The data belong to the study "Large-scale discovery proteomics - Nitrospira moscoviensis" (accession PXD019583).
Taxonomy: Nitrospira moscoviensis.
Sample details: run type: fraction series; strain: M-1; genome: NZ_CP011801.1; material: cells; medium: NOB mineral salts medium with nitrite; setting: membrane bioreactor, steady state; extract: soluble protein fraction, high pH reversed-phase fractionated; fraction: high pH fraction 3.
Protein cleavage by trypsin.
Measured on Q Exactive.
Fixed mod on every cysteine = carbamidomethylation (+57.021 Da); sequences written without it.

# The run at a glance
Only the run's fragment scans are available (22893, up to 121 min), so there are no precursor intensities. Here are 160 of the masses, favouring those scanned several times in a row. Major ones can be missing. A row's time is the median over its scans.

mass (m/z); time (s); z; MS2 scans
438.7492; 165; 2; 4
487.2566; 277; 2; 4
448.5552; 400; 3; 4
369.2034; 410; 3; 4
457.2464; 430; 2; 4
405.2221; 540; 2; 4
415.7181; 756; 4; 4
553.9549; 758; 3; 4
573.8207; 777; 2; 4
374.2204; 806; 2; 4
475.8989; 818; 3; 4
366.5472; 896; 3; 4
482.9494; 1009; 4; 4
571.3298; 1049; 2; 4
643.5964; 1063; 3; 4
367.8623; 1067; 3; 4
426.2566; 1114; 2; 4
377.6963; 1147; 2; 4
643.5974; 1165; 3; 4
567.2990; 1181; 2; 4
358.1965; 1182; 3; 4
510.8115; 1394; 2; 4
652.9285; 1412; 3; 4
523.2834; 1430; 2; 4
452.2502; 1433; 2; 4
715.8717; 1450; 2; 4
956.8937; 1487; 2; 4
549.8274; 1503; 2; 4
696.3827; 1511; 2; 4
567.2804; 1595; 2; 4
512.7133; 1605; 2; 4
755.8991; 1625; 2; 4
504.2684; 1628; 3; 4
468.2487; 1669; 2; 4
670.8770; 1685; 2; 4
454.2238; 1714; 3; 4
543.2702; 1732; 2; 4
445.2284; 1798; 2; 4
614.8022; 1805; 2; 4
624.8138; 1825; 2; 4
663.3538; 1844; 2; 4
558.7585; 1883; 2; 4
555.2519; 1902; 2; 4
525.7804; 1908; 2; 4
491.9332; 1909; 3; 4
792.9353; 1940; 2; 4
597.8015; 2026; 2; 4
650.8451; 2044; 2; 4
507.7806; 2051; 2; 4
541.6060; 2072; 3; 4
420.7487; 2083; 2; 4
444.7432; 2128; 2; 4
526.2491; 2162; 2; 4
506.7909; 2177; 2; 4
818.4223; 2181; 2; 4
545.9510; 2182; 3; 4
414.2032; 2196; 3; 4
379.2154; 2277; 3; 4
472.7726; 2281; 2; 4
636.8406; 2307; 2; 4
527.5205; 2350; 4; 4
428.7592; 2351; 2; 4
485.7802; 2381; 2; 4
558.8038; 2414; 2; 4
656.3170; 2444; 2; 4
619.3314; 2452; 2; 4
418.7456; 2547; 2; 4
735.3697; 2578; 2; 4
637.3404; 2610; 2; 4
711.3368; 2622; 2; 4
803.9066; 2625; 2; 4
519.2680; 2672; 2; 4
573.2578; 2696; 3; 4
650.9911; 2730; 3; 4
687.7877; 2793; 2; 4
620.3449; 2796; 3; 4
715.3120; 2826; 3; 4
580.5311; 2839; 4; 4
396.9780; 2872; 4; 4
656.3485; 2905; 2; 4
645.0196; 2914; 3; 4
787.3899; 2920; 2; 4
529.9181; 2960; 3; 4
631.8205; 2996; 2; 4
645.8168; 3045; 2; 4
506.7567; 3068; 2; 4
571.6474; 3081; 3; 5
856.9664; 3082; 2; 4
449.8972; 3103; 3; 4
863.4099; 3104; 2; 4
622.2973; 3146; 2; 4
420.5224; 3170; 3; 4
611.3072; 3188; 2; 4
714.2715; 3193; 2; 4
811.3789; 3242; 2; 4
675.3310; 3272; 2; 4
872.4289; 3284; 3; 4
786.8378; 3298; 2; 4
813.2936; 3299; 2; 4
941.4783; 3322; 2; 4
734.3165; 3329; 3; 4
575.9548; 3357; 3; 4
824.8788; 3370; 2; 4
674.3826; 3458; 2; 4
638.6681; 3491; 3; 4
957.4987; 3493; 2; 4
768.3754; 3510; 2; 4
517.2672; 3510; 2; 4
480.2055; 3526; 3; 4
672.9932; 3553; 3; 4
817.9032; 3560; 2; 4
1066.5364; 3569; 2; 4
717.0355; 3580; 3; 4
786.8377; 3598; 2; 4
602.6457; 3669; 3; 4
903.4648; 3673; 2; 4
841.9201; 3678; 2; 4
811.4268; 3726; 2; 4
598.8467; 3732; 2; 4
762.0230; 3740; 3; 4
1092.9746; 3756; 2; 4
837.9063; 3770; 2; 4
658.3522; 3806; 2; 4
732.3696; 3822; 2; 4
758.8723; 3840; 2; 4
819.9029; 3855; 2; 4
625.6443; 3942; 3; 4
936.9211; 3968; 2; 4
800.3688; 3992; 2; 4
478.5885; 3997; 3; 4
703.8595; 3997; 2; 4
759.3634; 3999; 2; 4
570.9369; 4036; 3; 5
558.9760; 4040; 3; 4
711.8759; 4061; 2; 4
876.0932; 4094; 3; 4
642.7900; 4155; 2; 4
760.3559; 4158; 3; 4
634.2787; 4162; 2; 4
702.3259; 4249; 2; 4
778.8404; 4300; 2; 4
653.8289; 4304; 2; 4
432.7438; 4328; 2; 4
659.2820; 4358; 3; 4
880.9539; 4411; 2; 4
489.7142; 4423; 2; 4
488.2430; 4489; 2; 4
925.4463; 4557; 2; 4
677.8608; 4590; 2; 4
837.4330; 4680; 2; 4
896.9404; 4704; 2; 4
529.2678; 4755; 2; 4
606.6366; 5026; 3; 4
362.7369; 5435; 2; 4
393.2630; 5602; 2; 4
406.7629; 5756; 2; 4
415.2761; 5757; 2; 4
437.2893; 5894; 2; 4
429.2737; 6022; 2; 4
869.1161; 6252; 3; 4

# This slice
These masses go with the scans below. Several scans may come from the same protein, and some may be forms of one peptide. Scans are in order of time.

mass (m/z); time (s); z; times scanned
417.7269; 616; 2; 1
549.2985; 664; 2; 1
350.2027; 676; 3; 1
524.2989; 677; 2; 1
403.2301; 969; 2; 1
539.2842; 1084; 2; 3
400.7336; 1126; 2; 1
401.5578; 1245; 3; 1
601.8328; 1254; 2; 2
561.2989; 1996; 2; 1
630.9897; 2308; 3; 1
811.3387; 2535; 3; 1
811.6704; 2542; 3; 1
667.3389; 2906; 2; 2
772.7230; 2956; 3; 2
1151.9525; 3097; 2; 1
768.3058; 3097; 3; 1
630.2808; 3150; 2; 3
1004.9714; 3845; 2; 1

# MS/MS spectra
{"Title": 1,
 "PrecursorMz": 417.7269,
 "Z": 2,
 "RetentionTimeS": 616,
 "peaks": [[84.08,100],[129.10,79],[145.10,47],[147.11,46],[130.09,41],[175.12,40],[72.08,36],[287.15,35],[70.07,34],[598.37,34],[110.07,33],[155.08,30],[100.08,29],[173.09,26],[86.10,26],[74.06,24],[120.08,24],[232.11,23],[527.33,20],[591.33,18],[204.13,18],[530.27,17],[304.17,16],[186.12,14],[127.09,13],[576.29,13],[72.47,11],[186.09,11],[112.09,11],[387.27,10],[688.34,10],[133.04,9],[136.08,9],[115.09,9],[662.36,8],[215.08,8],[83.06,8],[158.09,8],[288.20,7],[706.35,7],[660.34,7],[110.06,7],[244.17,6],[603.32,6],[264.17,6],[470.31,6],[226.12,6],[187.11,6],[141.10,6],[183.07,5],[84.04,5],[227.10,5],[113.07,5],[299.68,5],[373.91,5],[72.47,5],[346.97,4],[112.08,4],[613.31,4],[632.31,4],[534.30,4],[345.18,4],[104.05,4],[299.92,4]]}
What each peak is: 175.12: y1 +R, 288.20: y2 +I, 387.27: y3 +V, 534.30: y4 +M(ox), 591.33: y5 +G, 662.36: y6 +A, 173.09: b2 +AT, 660.34: b7, 158.09: y1-NH3, 470.31: y4-CH4SO, 527.33: y5-CH4SO, 598.37: y6-CH4SO, 155.08: b2-H2O, 226.12: b3-H2O, 145.10: a2, 72.08: V immonium, 74.06: T immonium, 86.10: L/I immonium, 104.05: M immonium, 112.09: R-NH3 immonium
Peptide call: ATAGM(ox)VIR (confidence 0.99)
Source protein: Putative NADH-quinone oxidoreductase, subunit G (NITMOv2_0163, A0A0K2G6N0)

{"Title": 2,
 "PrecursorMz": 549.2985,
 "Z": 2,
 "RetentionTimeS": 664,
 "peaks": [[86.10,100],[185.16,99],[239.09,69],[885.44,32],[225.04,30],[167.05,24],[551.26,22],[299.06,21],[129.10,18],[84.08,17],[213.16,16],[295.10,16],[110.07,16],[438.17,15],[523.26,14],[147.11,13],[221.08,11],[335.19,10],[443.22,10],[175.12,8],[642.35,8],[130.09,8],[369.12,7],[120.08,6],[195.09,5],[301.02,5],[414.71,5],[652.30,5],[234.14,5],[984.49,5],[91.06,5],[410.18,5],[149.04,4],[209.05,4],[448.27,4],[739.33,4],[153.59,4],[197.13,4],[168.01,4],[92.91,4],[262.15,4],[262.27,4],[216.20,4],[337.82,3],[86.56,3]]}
What each peak is: 147.11: y1 +K, 234.14: y2 +S, 335.19: y3 +T, 448.27: y4 +I, 642.35: y6 +GH, 885.44: y9 +GGE, 443.22: y9^2+, 213.16: b2 +LV, 129.10: y1-H2O, 130.09: y1-NH3, 185.16: a2, 195.09: int. GH, 84.08: K-NH3 immonium, 86.10: L/I immonium, 110.07: H immonium
Peptide call: LVGGEGHITSK (confidence 0.99)
Source protein: Putative Histidine kinase with N-terminal NAD-binding region (NITMOv2_0123, A0A0K2G6J5)

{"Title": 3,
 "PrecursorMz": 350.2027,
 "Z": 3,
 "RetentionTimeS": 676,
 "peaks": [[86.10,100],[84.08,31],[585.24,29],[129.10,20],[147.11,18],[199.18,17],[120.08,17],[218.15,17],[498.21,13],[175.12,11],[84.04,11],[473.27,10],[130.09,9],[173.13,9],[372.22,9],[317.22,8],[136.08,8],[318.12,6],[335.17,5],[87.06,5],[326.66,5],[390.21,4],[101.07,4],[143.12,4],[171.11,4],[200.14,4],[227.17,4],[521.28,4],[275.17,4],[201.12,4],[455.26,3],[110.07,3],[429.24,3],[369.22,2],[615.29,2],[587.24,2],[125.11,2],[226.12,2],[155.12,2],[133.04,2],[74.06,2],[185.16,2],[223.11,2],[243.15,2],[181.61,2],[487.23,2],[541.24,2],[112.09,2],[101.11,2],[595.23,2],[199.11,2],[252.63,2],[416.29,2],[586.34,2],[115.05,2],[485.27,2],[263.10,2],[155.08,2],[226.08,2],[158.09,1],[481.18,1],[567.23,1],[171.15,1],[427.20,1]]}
What each peak is: 147.11: y1 +K, 74.06: y1^2+, 218.15: y2 +A, 317.22: y3 +V, 416.29: y4 +V, 243.15: b3 +KGG, 390.21: b4 +F, 252.63: b5^2+ +N, 129.10: y1-H2O, 130.09: y1-NH3, 200.14: y2-H2O, 201.12: y2-NH3, 226.12: b3-NH3, 487.23: b5-NH3, 615.29: b6-NH3, 101.11: a1, 84.04: Q-NH3 immonium, 84.08: K-NH3 immonium, 87.06: N immonium, 101.07: Q immonium, 120.08: F immonium
Peptide call: KGGFNQVVAK picked at isotope +1 (confidence 0.99)
Source protein: Putative NADH-quinone oxidoreductase, subunit G (NITMOv2_0163, A0A0K2G6N0)

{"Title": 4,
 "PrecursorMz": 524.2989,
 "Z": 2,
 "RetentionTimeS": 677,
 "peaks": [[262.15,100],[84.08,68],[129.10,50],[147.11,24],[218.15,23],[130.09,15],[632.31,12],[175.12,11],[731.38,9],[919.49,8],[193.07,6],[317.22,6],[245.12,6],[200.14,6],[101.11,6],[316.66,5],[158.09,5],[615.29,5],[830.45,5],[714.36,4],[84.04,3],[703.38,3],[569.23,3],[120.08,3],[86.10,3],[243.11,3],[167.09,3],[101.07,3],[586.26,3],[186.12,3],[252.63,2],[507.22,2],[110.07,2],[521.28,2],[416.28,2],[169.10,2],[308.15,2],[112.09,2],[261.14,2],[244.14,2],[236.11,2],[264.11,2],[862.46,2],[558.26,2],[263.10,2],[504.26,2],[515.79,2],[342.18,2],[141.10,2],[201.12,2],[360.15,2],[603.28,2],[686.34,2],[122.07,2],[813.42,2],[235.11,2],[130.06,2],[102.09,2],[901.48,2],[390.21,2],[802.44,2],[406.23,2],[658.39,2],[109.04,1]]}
What each peak is: 147.11: y1 +K, 218.15: y2 +A, 317.22: y3 +V, 416.28: y4 +V, 658.39: y6 +NQ, 919.49: y9 +GGF, 186.12: b2 +KG, 390.21: b4 +GF, 504.26: b5 +N, 252.63: b5^2+, 632.31: b6 +Q, 316.66: b6^2+, 731.38: b7 +V, 830.45: b8 +V, 901.48: b9 +A, 129.10: y1-H2O, 130.09: y1-NH3, 200.14: y2-H2O, 201.12: y2-NH3, 169.10: b2-NH3, 615.29: b6-NH3, 308.15: b6-NH3^2+, 714.36: b7-NH3, 813.42: b8-NH3, 101.11: a1, 703.38: a7, 515.79: p-NH3^2+, 342.18: int. NQV, 84.04: Q-NH3 immonium, 84.08: K-NH3 immonium, 101.07: Q immonium, 120.08: F immonium
Peptide call: KGGFNQVVAK (confidence 0.99)
Source protein: Putative NADH-quinone oxidoreductase, subunit G (NITMOv2_0163, A0A0K2G6N0)

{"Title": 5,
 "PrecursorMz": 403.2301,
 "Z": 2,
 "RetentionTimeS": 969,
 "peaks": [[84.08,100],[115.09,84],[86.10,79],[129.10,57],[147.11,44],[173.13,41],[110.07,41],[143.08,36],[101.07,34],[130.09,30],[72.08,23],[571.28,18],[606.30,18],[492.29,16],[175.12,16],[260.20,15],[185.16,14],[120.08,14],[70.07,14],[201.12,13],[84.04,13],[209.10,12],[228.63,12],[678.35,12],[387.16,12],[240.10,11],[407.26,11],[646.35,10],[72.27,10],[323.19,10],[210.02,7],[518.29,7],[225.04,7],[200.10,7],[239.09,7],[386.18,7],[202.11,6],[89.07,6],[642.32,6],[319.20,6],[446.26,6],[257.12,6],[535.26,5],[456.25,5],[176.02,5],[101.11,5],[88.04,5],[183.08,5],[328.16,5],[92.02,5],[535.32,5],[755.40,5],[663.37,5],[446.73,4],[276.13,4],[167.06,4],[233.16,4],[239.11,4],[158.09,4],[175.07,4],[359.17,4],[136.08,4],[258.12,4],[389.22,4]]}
What each peak is: 147.11: y1 +K, 260.20: y2 +I, 407.26: y3 +F, 535.32: y4 +Q, 663.37: y5 +Q, 143.08: b2 +AA, 129.10: y1-H2O, 130.09: y1-NH3, 518.29: y4-NH3, 646.35: y5-NH3, 642.32: b6-NH3, 115.09: a2, 328.16: int. AQQ, 389.22: int. QFI, 84.04: Q-NH3 immonium, 84.08: K-NH3 immonium, 86.10: L/I immonium, 101.07: Q immonium, 101.11: K immonium, 120.08: F immonium
Peptide call: AAQQFIK (confidence 0.99)
Source protein: glucose-1-phosphate thymidylyltransferase (rffH, A0A0K2GG89)
Likely also present: ARVEDALHATK, 3+, precursor 404.22. Ions: 319.20: y3, 456.25: b4, 571.28: b5, 755.40: b7

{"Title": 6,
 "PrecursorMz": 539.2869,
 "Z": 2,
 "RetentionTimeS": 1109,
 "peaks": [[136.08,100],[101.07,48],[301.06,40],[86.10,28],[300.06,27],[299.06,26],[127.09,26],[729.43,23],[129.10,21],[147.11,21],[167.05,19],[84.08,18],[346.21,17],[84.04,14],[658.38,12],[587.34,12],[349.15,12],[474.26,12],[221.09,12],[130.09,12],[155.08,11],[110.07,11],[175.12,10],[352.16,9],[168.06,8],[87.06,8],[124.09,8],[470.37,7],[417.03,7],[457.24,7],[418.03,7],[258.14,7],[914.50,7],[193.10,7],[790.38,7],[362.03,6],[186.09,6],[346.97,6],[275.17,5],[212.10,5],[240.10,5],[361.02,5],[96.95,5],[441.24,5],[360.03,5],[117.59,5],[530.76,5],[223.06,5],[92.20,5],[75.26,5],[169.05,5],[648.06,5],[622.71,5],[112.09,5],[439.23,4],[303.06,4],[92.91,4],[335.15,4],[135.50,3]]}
What each peak is: 147.11: y1 +K, 275.17: y2 +Q, 346.21: y3 +A, 474.26: y4 +Q, 587.34: y5 +L, 658.38: y6 +A, 729.43: y7 +A, 914.50: y9 +GQ, 221.09: b2 +YG, 349.15: b3 +Q, 129.10: y1-H2O, 130.09: y1-NH3, 258.14: y2-NH3, 457.24: y4-NH3, 193.10: a2, 441.24: int. LQAQ, 84.04: Q-NH3 immonium, 84.08: K-NH3 immonium, 86.10: L/I immonium, 101.07: Q immonium, 136.08: Y immonium
Peptide call: YGQAALQAQK (confidence 0.99)
Source protein: Arsenite methyltransferase (NITMOv2_3847, A0A0K2GH19)

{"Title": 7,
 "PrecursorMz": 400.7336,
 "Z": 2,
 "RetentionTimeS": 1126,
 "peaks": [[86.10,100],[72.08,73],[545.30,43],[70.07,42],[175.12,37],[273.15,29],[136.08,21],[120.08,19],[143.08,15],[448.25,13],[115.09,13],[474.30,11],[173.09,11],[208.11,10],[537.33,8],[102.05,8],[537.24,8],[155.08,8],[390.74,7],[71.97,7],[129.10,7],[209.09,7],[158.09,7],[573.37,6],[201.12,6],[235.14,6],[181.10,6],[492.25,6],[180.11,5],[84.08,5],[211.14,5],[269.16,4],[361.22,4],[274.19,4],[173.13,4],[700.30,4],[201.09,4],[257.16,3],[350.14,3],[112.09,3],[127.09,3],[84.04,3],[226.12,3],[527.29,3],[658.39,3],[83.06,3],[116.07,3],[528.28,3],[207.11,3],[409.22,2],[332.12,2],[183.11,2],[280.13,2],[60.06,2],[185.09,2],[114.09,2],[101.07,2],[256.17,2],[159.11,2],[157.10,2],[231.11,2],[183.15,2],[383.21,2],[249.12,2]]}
What each peak is: 175.12: y1 +R, 274.19: y2 +V, 361.22: y3 +S, 448.25: y4 +S, 545.30: y5 +P, 273.15: y5^2+, 658.39: y6 +L, 143.08: b2 +AA, 256.17: b3 +L, 158.09: y1-NH3, 257.16: y2-NH3, 528.28: y5-NH3, 115.09: a2, 157.10: int. PS-CO, 183.15: int. LP-CO, 185.09: int. PS, 211.14: int. LP, 70.07: P immonium, 72.08: V immonium, 86.10: L/I immonium, 112.09: R-NH3 immonium
Peptide call: AALPSSVR (confidence 0.99)
Source protein: Putative Peptidase M22 (NITMOv2_1467, A0A0K2GAI9)

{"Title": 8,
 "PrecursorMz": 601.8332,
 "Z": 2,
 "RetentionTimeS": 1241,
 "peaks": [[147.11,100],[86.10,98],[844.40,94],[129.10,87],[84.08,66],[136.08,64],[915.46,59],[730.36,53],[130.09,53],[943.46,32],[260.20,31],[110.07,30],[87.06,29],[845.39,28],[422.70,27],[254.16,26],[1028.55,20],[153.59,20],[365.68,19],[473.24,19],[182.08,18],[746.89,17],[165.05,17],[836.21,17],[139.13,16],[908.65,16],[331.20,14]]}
What each peak is: 147.11: y1 +K, 260.20: y2 +L, 254.16: b2 +RP, 730.36: b6, 365.68: b6^2+, 844.40: b7 +N, 422.70: b7^2+, 943.46: b8 +V, 129.10: y1-H2O, 130.09: y1-NH3, 84.08: K-NH3 immonium, 86.10: L/I immonium, 87.06: N immonium, 136.08: Y immonium
Peptide call: RPQGYQNVLK (confidence 0.99)
Source protein: Putative NADH-quinone oxidoreductase, subunit G (NITMOv2_0163, A0A0K2G6N0)

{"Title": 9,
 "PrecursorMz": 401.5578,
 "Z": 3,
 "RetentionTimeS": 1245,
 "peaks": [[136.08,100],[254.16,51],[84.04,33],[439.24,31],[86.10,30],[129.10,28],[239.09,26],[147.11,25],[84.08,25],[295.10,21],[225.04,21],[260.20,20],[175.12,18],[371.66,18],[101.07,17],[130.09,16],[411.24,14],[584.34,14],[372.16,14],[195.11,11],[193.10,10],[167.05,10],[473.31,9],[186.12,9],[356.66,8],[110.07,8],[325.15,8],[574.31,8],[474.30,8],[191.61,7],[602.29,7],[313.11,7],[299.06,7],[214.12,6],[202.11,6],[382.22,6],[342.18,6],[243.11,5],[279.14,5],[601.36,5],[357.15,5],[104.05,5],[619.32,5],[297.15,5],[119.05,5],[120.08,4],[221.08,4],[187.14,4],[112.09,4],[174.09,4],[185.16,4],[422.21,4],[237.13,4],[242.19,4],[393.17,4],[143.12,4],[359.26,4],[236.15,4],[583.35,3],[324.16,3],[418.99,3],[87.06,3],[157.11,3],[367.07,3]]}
The same neutral mass as scan 8, in a different charge state and at about the same time. The peaks in common include scan 8's b2, y1 and y2.
What each peak is: 147.11: y1 +K, 260.20: y2 +L, 359.26: y3 +V, 473.31: y4 +N, 601.36: y5 +Q, 254.16: b2 +RP, 382.22: b3 +Q, 191.61: b3^2+, 439.24: b4 +G, 129.10: y1-H2O, 130.09: y1-NH3, 242.19: y2-H2O, 584.34: y5-NH3, 236.15: b2-H2O, 237.13: b2-NH3, 422.21: b4-NH3, 411.24: a4, 186.12: int. NV-CO, 214.12: int. NV, 243.11: int. QN, 342.18: int. QNV, 84.04: Q-NH3 immonium, 84.08: K-NH3 immonium, 86.10: L/I immonium, 87.06: N immonium, 101.07: Q immonium, 112.09: R-NH3 immonium, 136.08: Y immonium
Peptide call: RPQGYQNVLK (confidence 0.99)
Source protein: Putative NADH-quinone oxidoreductase, subunit G (NITMOv2_0163, A0A0K2G6N0)

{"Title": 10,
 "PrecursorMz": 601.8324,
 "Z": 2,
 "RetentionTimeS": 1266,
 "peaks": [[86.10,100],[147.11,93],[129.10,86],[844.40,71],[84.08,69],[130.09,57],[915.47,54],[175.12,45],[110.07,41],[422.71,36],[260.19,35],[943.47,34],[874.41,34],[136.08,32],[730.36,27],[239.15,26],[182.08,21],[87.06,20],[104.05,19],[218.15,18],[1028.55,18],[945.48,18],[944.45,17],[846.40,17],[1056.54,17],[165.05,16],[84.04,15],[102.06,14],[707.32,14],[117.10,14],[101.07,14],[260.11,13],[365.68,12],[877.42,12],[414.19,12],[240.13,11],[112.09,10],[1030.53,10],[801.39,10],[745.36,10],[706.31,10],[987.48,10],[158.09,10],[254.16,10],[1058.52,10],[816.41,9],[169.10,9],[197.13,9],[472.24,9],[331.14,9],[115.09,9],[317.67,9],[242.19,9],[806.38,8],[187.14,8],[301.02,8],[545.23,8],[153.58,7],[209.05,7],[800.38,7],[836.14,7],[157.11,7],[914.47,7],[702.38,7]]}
Same neutral mass as scan 9, at another charge and at about the same time. Recurring here: that scan's b2, y1 and y2.
What each peak is: 147.11: y1 +K, 260.19: y2 +L, 254.16: b2 +RP, 730.36: b6, 365.68: b6^2+, 844.40: b7 +N, 422.71: b7^2+, 943.47: b8 +V, 472.24: b8^2+, 1056.54: b9 +L, 129.10: y1-H2O, 130.09: y1-NH3, 242.19: y2-H2O, 414.19: b7-NH3^2+, 816.41: a7, 915.47: a8, 84.04: Q-NH3 immonium, 84.08: K-NH3 immonium, 86.10: L/I immonium, 87.06: N immonium, 101.07: Q immonium, 112.09: R-NH3 immonium, 136.08: Y immonium
Peptide call: RPQGYQNVLK (confidence 0.99)
Source protein: Putative NADH-quinone oxidoreductase, subunit G (NITMOv2_0163, A0A0K2G6N0)

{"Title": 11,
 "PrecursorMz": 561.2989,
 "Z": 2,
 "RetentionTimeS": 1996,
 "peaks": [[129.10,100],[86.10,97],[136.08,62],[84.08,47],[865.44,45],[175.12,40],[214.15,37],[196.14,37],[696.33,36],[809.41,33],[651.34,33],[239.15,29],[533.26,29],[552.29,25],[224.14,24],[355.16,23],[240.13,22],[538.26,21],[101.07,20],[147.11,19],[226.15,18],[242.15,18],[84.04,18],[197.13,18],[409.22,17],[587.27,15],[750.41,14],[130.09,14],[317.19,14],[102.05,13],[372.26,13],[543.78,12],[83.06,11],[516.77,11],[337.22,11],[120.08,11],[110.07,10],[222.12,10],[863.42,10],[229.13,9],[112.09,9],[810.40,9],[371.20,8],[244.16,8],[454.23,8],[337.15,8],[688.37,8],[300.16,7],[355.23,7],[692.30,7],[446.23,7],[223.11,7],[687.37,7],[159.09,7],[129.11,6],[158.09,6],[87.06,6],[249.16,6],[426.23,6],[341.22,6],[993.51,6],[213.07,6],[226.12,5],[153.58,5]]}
What each peak is: 175.12: y1 +R, 409.22: y3 +SF, 538.26: y4 +E, 651.34: y5 +L, 750.41: y6 +V, 865.44: y7 +D, 158.09: y1-NH3, 239.15: b2-H2O, 240.13: b2-NH3, 355.16: b3-NH3, 454.23: b4-NH3, 101.07: a1, 552.29: p-H2O^2+, 84.04: E-H2O immonium, 84.08: K-NH3 immonium, 86.10: L/I immonium, 102.05: E immonium, 112.09: R-NH3 immonium, 120.08: F immonium, 129.11: R immonium
Peptide call: QKDVLESFR (confidence 0.99)
Source protein: Putative Outer membrane chaperone Skp (Modular protein) (NITMOv2_3539, A0A0K2GG71)

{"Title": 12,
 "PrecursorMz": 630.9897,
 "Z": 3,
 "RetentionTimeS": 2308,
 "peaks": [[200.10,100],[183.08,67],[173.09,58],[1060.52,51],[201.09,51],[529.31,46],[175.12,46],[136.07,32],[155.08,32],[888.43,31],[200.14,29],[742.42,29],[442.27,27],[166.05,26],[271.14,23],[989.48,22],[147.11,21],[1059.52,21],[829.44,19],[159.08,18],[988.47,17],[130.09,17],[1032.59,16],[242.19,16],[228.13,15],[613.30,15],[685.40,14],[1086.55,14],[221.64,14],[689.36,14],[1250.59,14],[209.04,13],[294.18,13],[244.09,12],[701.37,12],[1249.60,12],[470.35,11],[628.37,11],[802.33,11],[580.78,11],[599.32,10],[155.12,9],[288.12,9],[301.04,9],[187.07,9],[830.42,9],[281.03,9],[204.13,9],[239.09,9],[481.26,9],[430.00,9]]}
What each peak is: 175.12: y1 +R, 442.27: y4 +PVA, 221.64: y4^2+, 529.31: y5 +S, 628.37: y6 +V, 685.40: y7 +G, 742.42: y8 +G, 829.44: y9 +S, 1086.55: y11 +EQ, 1249.60: y12 +Y, 689.36: y13^2+ +K, 201.09: b2 +AE, 183.08: b2-H2O, 173.09: a2, 242.19: int. LK, 136.07: Y immonium
Peptide call: AEAELKYEQSGGVSPVAR (confidence 0.99)
Source protein: Putative Peptidase M22 (NITMOv2_1467, A0A0K2GAI9)

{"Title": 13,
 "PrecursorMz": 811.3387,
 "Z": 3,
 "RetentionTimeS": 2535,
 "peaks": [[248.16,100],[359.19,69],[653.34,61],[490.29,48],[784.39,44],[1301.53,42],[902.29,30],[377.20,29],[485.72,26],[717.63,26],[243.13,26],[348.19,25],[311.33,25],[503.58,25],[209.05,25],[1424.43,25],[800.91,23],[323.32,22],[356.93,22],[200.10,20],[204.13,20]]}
What each peak is: 248.16: y2 +TK, 377.20: y3 +E, 490.29: y4 +L, 653.34: y5 +Y, 784.39: y6 +M, 1301.53: y11, 485.72: b8^2+, 359.19: y3-H2O, 243.13: int. LE
Peptide call: KTTTTCNYCGDGCQMYLETK picked at isotope +1 (confidence 0.90)
Source protein: Putative NADH-quinone oxidoreductase, subunit G (NITMOv2_0163, A0A0K2G6N0)

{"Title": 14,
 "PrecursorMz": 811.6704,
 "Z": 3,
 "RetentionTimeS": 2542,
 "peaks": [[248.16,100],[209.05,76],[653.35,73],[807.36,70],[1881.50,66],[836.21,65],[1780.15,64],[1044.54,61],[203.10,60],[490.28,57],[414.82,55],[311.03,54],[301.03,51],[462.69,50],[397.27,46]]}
What each peak is: 248.16: y2 +TK, 490.28: y4 +LE, 653.35: y5 +Y, 807.36: b7
Peptide call: KTTTTCNYCGDGCQMYLETK picked at isotope +2 (confidence 0.60)
Source protein: Putative NADH-quinone oxidoreductase, subunit G (NITMOv2_0163, A0A0K2G6N0), if the peptide is right

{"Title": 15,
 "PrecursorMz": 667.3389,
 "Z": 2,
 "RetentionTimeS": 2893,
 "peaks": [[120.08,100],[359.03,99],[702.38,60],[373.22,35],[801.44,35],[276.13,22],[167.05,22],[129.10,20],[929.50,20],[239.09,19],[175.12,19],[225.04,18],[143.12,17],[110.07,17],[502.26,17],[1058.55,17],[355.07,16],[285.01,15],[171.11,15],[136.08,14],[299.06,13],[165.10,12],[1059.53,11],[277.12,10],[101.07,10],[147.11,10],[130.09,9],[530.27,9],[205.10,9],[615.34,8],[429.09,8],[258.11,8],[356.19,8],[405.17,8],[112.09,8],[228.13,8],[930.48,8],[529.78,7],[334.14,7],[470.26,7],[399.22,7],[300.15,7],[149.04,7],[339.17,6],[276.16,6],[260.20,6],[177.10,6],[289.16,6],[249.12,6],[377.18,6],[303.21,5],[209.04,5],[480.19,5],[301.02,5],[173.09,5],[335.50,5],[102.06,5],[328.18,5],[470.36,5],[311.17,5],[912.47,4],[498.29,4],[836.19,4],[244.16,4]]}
What each peak is: 175.12: y1 +R, 276.16: y2 +T, 373.22: y3 +P, 502.26: y4 +E, 615.34: y5 +I, 702.38: y6 +S, 801.44: y7 +V, 929.50: y8 +Q, 1058.55: y9 +E, 529.78: y9^2+, 276.13: b3 +AGF, 405.17: b4 +E, 356.19: y3-NH3, 912.47: y8-NH3, 101.07: a2, 377.18: a4, 177.10: int. GF-CO, 205.10: int. GF, 228.13: int. QV, 249.12: int. FE-CO, 258.11: int. EQ, 277.12: int. FE, 334.14: int. GFE, 102.06: E immonium, 112.09: R-NH3 immonium, 120.08: F immonium, 530.27: y9^2+ 13C
Peptide call: AGFEQVSIEPTR (confidence 0.99)
Source protein: Arsenite methyltransferase (NITMOv2_3847, A0A0K2GH19)

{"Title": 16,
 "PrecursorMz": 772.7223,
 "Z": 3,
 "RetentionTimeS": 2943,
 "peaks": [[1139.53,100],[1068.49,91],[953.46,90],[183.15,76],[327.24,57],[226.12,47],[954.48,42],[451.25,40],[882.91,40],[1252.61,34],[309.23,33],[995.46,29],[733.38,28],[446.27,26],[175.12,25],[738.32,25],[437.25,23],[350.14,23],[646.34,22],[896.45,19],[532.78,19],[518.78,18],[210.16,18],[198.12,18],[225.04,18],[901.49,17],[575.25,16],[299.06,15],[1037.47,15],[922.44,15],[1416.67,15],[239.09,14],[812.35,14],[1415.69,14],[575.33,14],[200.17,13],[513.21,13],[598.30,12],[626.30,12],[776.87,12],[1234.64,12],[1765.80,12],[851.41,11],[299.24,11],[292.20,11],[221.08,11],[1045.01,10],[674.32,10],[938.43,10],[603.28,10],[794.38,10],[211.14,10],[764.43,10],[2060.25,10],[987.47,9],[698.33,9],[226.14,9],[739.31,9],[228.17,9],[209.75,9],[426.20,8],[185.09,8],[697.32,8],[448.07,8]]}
What each peak is: 175.12: y1 +R, 446.27: y4 +VAT, 646.34: y6 +AE, 733.38: y7 +S, 896.45: y8 +Y, 953.46: y9 +G, 1068.49: y10 +N(deam), 1139.53: y11 +A, 1252.61: y12 +L, 1415.69: y13 +Y, 776.87: y14^2+ +H, 882.91: y16^2+ +PD, 995.46: y18^2+ +PQ, 1045.01: y19^2+ +V, 228.17: b2 +KV, 327.24: b3 +V, 764.43: b7, 901.49: b8 +H, 451.25: b8^2+, 532.78: b9^2+ +Y, 938.43: y17-NH3^2+, 210.16: b2-H2O, 211.14: b2-NH3, 309.23: b3-H2O, 200.17: a2, 299.24: a3, 198.12: int. PQ-CO, 226.12: int. PQ, 350.14: int. PDH, 513.21: int. PDHY, 697.32: int. PDHYLA, 738.32: int. PQPDHY
Peptide call: KVVPQPDHYLAN(deam)GYSAEVATR (confidence 0.99)
Source protein: Putative NADH-quinone oxidoreductase, subunit G (NITMOv2_0163, A0A0K2G6N0)

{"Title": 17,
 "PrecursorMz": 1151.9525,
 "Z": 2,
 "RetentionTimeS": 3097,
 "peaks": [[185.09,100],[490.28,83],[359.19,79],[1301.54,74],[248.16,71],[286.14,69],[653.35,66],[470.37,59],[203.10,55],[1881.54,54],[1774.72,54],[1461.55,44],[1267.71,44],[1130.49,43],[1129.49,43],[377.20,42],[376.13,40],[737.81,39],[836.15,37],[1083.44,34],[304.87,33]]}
What each peak is: 248.16: y2 +TK, 377.20: y3 +E, 490.28: y4 +L, 653.35: y5 +Y, 1129.49: y9, 1301.54: y11 +GD, 1461.55: y12 +C, 203.10: b2 +TT, 359.19: y3-H2O, 185.09: b2-H2O, 286.14: b3-H2O, 1130.49: y9 13C
Peptide call: TTTTCNYCGDGCQMYLETK (confidence 0.90)
Source protein: Putative NADH-quinone oxidoreductase, subunit G (NITMOv2_0163, A0A0K2G6N0)

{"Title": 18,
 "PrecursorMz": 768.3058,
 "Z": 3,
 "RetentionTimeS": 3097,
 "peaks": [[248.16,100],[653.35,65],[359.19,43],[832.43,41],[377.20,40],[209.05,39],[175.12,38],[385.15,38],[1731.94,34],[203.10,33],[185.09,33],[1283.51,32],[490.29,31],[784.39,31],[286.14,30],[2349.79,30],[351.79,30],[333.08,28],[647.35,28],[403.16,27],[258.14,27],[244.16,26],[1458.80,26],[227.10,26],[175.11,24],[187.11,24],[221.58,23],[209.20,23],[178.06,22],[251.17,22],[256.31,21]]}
The same neutral mass as scan 17, in a different charge state and at about the same time. Recurring here: scan 17's b2, y2, y3, y4 and y5.
What each peak is: 248.16: y2 +TK, 377.20: y3 +E, 490.29: y4 +L, 653.35: y5 +Y, 784.39: y6 +M, 203.10: b2 +TT, 359.19: y3-H2O, 185.09: b2-H2O, 286.14: b3-H2O, 175.11: a2, 333.08: int. CGD
Peptide call: TTTTCNYCGDGCQMYLETK (confidence 0.90)
Source protein: Putative NADH-quinone oxidoreductase, subunit G (NITMOv2_0163, A0A0K2G6N0)

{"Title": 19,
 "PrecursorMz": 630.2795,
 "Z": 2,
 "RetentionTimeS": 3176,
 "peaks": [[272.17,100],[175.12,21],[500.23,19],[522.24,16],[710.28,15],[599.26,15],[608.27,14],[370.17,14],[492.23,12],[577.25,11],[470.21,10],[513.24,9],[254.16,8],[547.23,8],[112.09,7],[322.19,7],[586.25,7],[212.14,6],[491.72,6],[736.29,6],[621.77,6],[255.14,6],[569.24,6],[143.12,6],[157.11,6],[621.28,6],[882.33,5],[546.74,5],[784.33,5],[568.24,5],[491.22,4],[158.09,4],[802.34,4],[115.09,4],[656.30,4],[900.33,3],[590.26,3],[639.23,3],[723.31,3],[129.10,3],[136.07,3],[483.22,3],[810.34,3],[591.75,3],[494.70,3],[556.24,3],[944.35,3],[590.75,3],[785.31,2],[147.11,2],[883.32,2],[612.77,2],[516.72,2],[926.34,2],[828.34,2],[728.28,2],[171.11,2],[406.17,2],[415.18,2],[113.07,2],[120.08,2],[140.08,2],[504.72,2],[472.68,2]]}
What each peak is: -
Peptide call: no peptide assigned

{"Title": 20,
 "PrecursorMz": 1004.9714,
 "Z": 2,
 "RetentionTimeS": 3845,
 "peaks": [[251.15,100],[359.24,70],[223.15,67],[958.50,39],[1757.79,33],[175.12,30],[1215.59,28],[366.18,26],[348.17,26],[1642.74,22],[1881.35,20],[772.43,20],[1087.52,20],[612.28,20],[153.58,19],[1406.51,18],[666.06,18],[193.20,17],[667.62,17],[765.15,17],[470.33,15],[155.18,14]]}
What each peak is: 175.12: y1 +R, 359.24: y3 +AL, 772.43: y8, 958.50: y10 +GE, 1215.59: y12 +QE, 1642.74: y15 +YTY, 1757.79: y16 +D, 251.15: b2 +HL, 366.18: b3 +D, 348.17: b3-H2O, 612.28: b5-H2O, 223.15: a2
Peptide call: HLDYTYQEGEGGIADALR picked at isotope +1 (confidence 0.90)
Source protein: glucose-1-phosphate thymidylyltransferase (rffH, A0A0K2GG89)

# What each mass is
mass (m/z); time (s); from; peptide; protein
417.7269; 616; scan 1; ATAGM(ox)VIR; Putative NADH-quinone oxidoreductase, subunit G (A0A0K2G6N0)
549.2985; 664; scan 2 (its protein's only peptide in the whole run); LVGGEGHITSK; Putative Histidine kinase with N-terminal NAD-binding region (A0A0K2G6J5) (rests on one peptide)
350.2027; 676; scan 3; KGGFNQVVAK picked at isotope +1; Putative NADH-quinone oxidoreductase, subunit G (A0A0K2G6N0)
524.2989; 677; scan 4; KGGFNQVVAK; Putative NADH-quinone oxidoreductase, subunit G (A0A0K2G6N0)
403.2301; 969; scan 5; AAQQFIK; rffH
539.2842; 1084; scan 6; YGQAALQAQK; Arsenite methyltransferase (A0A0K2GH19)
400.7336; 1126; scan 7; AALPSSVR; Putative Peptidase M22 (A0A0K2GAI9)
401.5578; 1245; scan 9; RPQGYQNVLK; Putative NADH-quinone oxidoreductase, subunit G (A0A0K2G6N0)
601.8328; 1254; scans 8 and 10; RPQGYQNVLK; Putative NADH-quinone oxidoreductase, subunit G (A0A0K2G6N0)
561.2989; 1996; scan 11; QKDVLESFR; Putative Outer membrane chaperone Skp (Modular protein) (A0A0K2GG71)
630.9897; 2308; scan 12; AEAELKYEQSGGVSPVAR; Putative Peptidase M22 (A0A0K2GAI9)
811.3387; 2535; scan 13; KTTTTCNYCGDGCQMYLETK picked at isotope +1; Putative NADH-quinone oxidoreductase, subunit G (A0A0K2G6N0)
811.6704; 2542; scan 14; KTTTTCNYCGDGCQMYLETK picked at isotope +2 (uncertain); Putative NADH-quinone oxidoreductase, subunit G (A0A0K2G6N0), if the peptide is right
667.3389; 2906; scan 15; AGFEQVSIEPTR; Arsenite methyltransferase (A0A0K2GH19)
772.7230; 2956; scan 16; KVVPQPDHYLAN(deam)GYSAEVATR; Putative NADH-quinone oxidoreductase, subunit G (A0A0K2G6N0)
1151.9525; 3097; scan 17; TTTTCNYCGDGCQMYLETK; Putative NADH-quinone oxidoreductase, subunit G (A0A0K2G6N0)
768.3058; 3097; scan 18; TTTTCNYCGDGCQMYLETK; Putative NADH-quinone oxidoreductase, subunit G (A0A0K2G6N0)
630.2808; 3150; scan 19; unassigned; -
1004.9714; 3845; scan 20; HLDYTYQEGEGGIADALR picked at isotope +1; rffH

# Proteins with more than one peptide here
- Scans 1, 3, 4, 8, 9, 10, 13, 16, 17 and 18: 6 peptides of Putative NADH-quinone oxidoreductase, subunit G (NITMOv2_0163, A0A0K2G6N0). These scans cover residues 80-87, 183-192, 230-249, 534-543 and 752-772 of its 901 residues. Scan 14 may belong here too.
- Scans 5 and 20: 2 peptides of glucose-1-phosphate thymidylyltransferase (rffH, A0A0K2GG89). These scans cover residues 75-92 and 119-125 of its 243 residues.
- Scans 6 and 15: 2 peptides of Arsenite methyltransferase (NITMOv2_3847, A0A0K2GH19). These scans cover residues 14-23 and 223-234 of its 287 residues.
- Scans 7 and 12: 2 peptides of Putative Peptidase M22 (NITMOv2_1467, A0A0K2GAI9). These scans cover residues 173-180 and 222-239 of its 261 residues.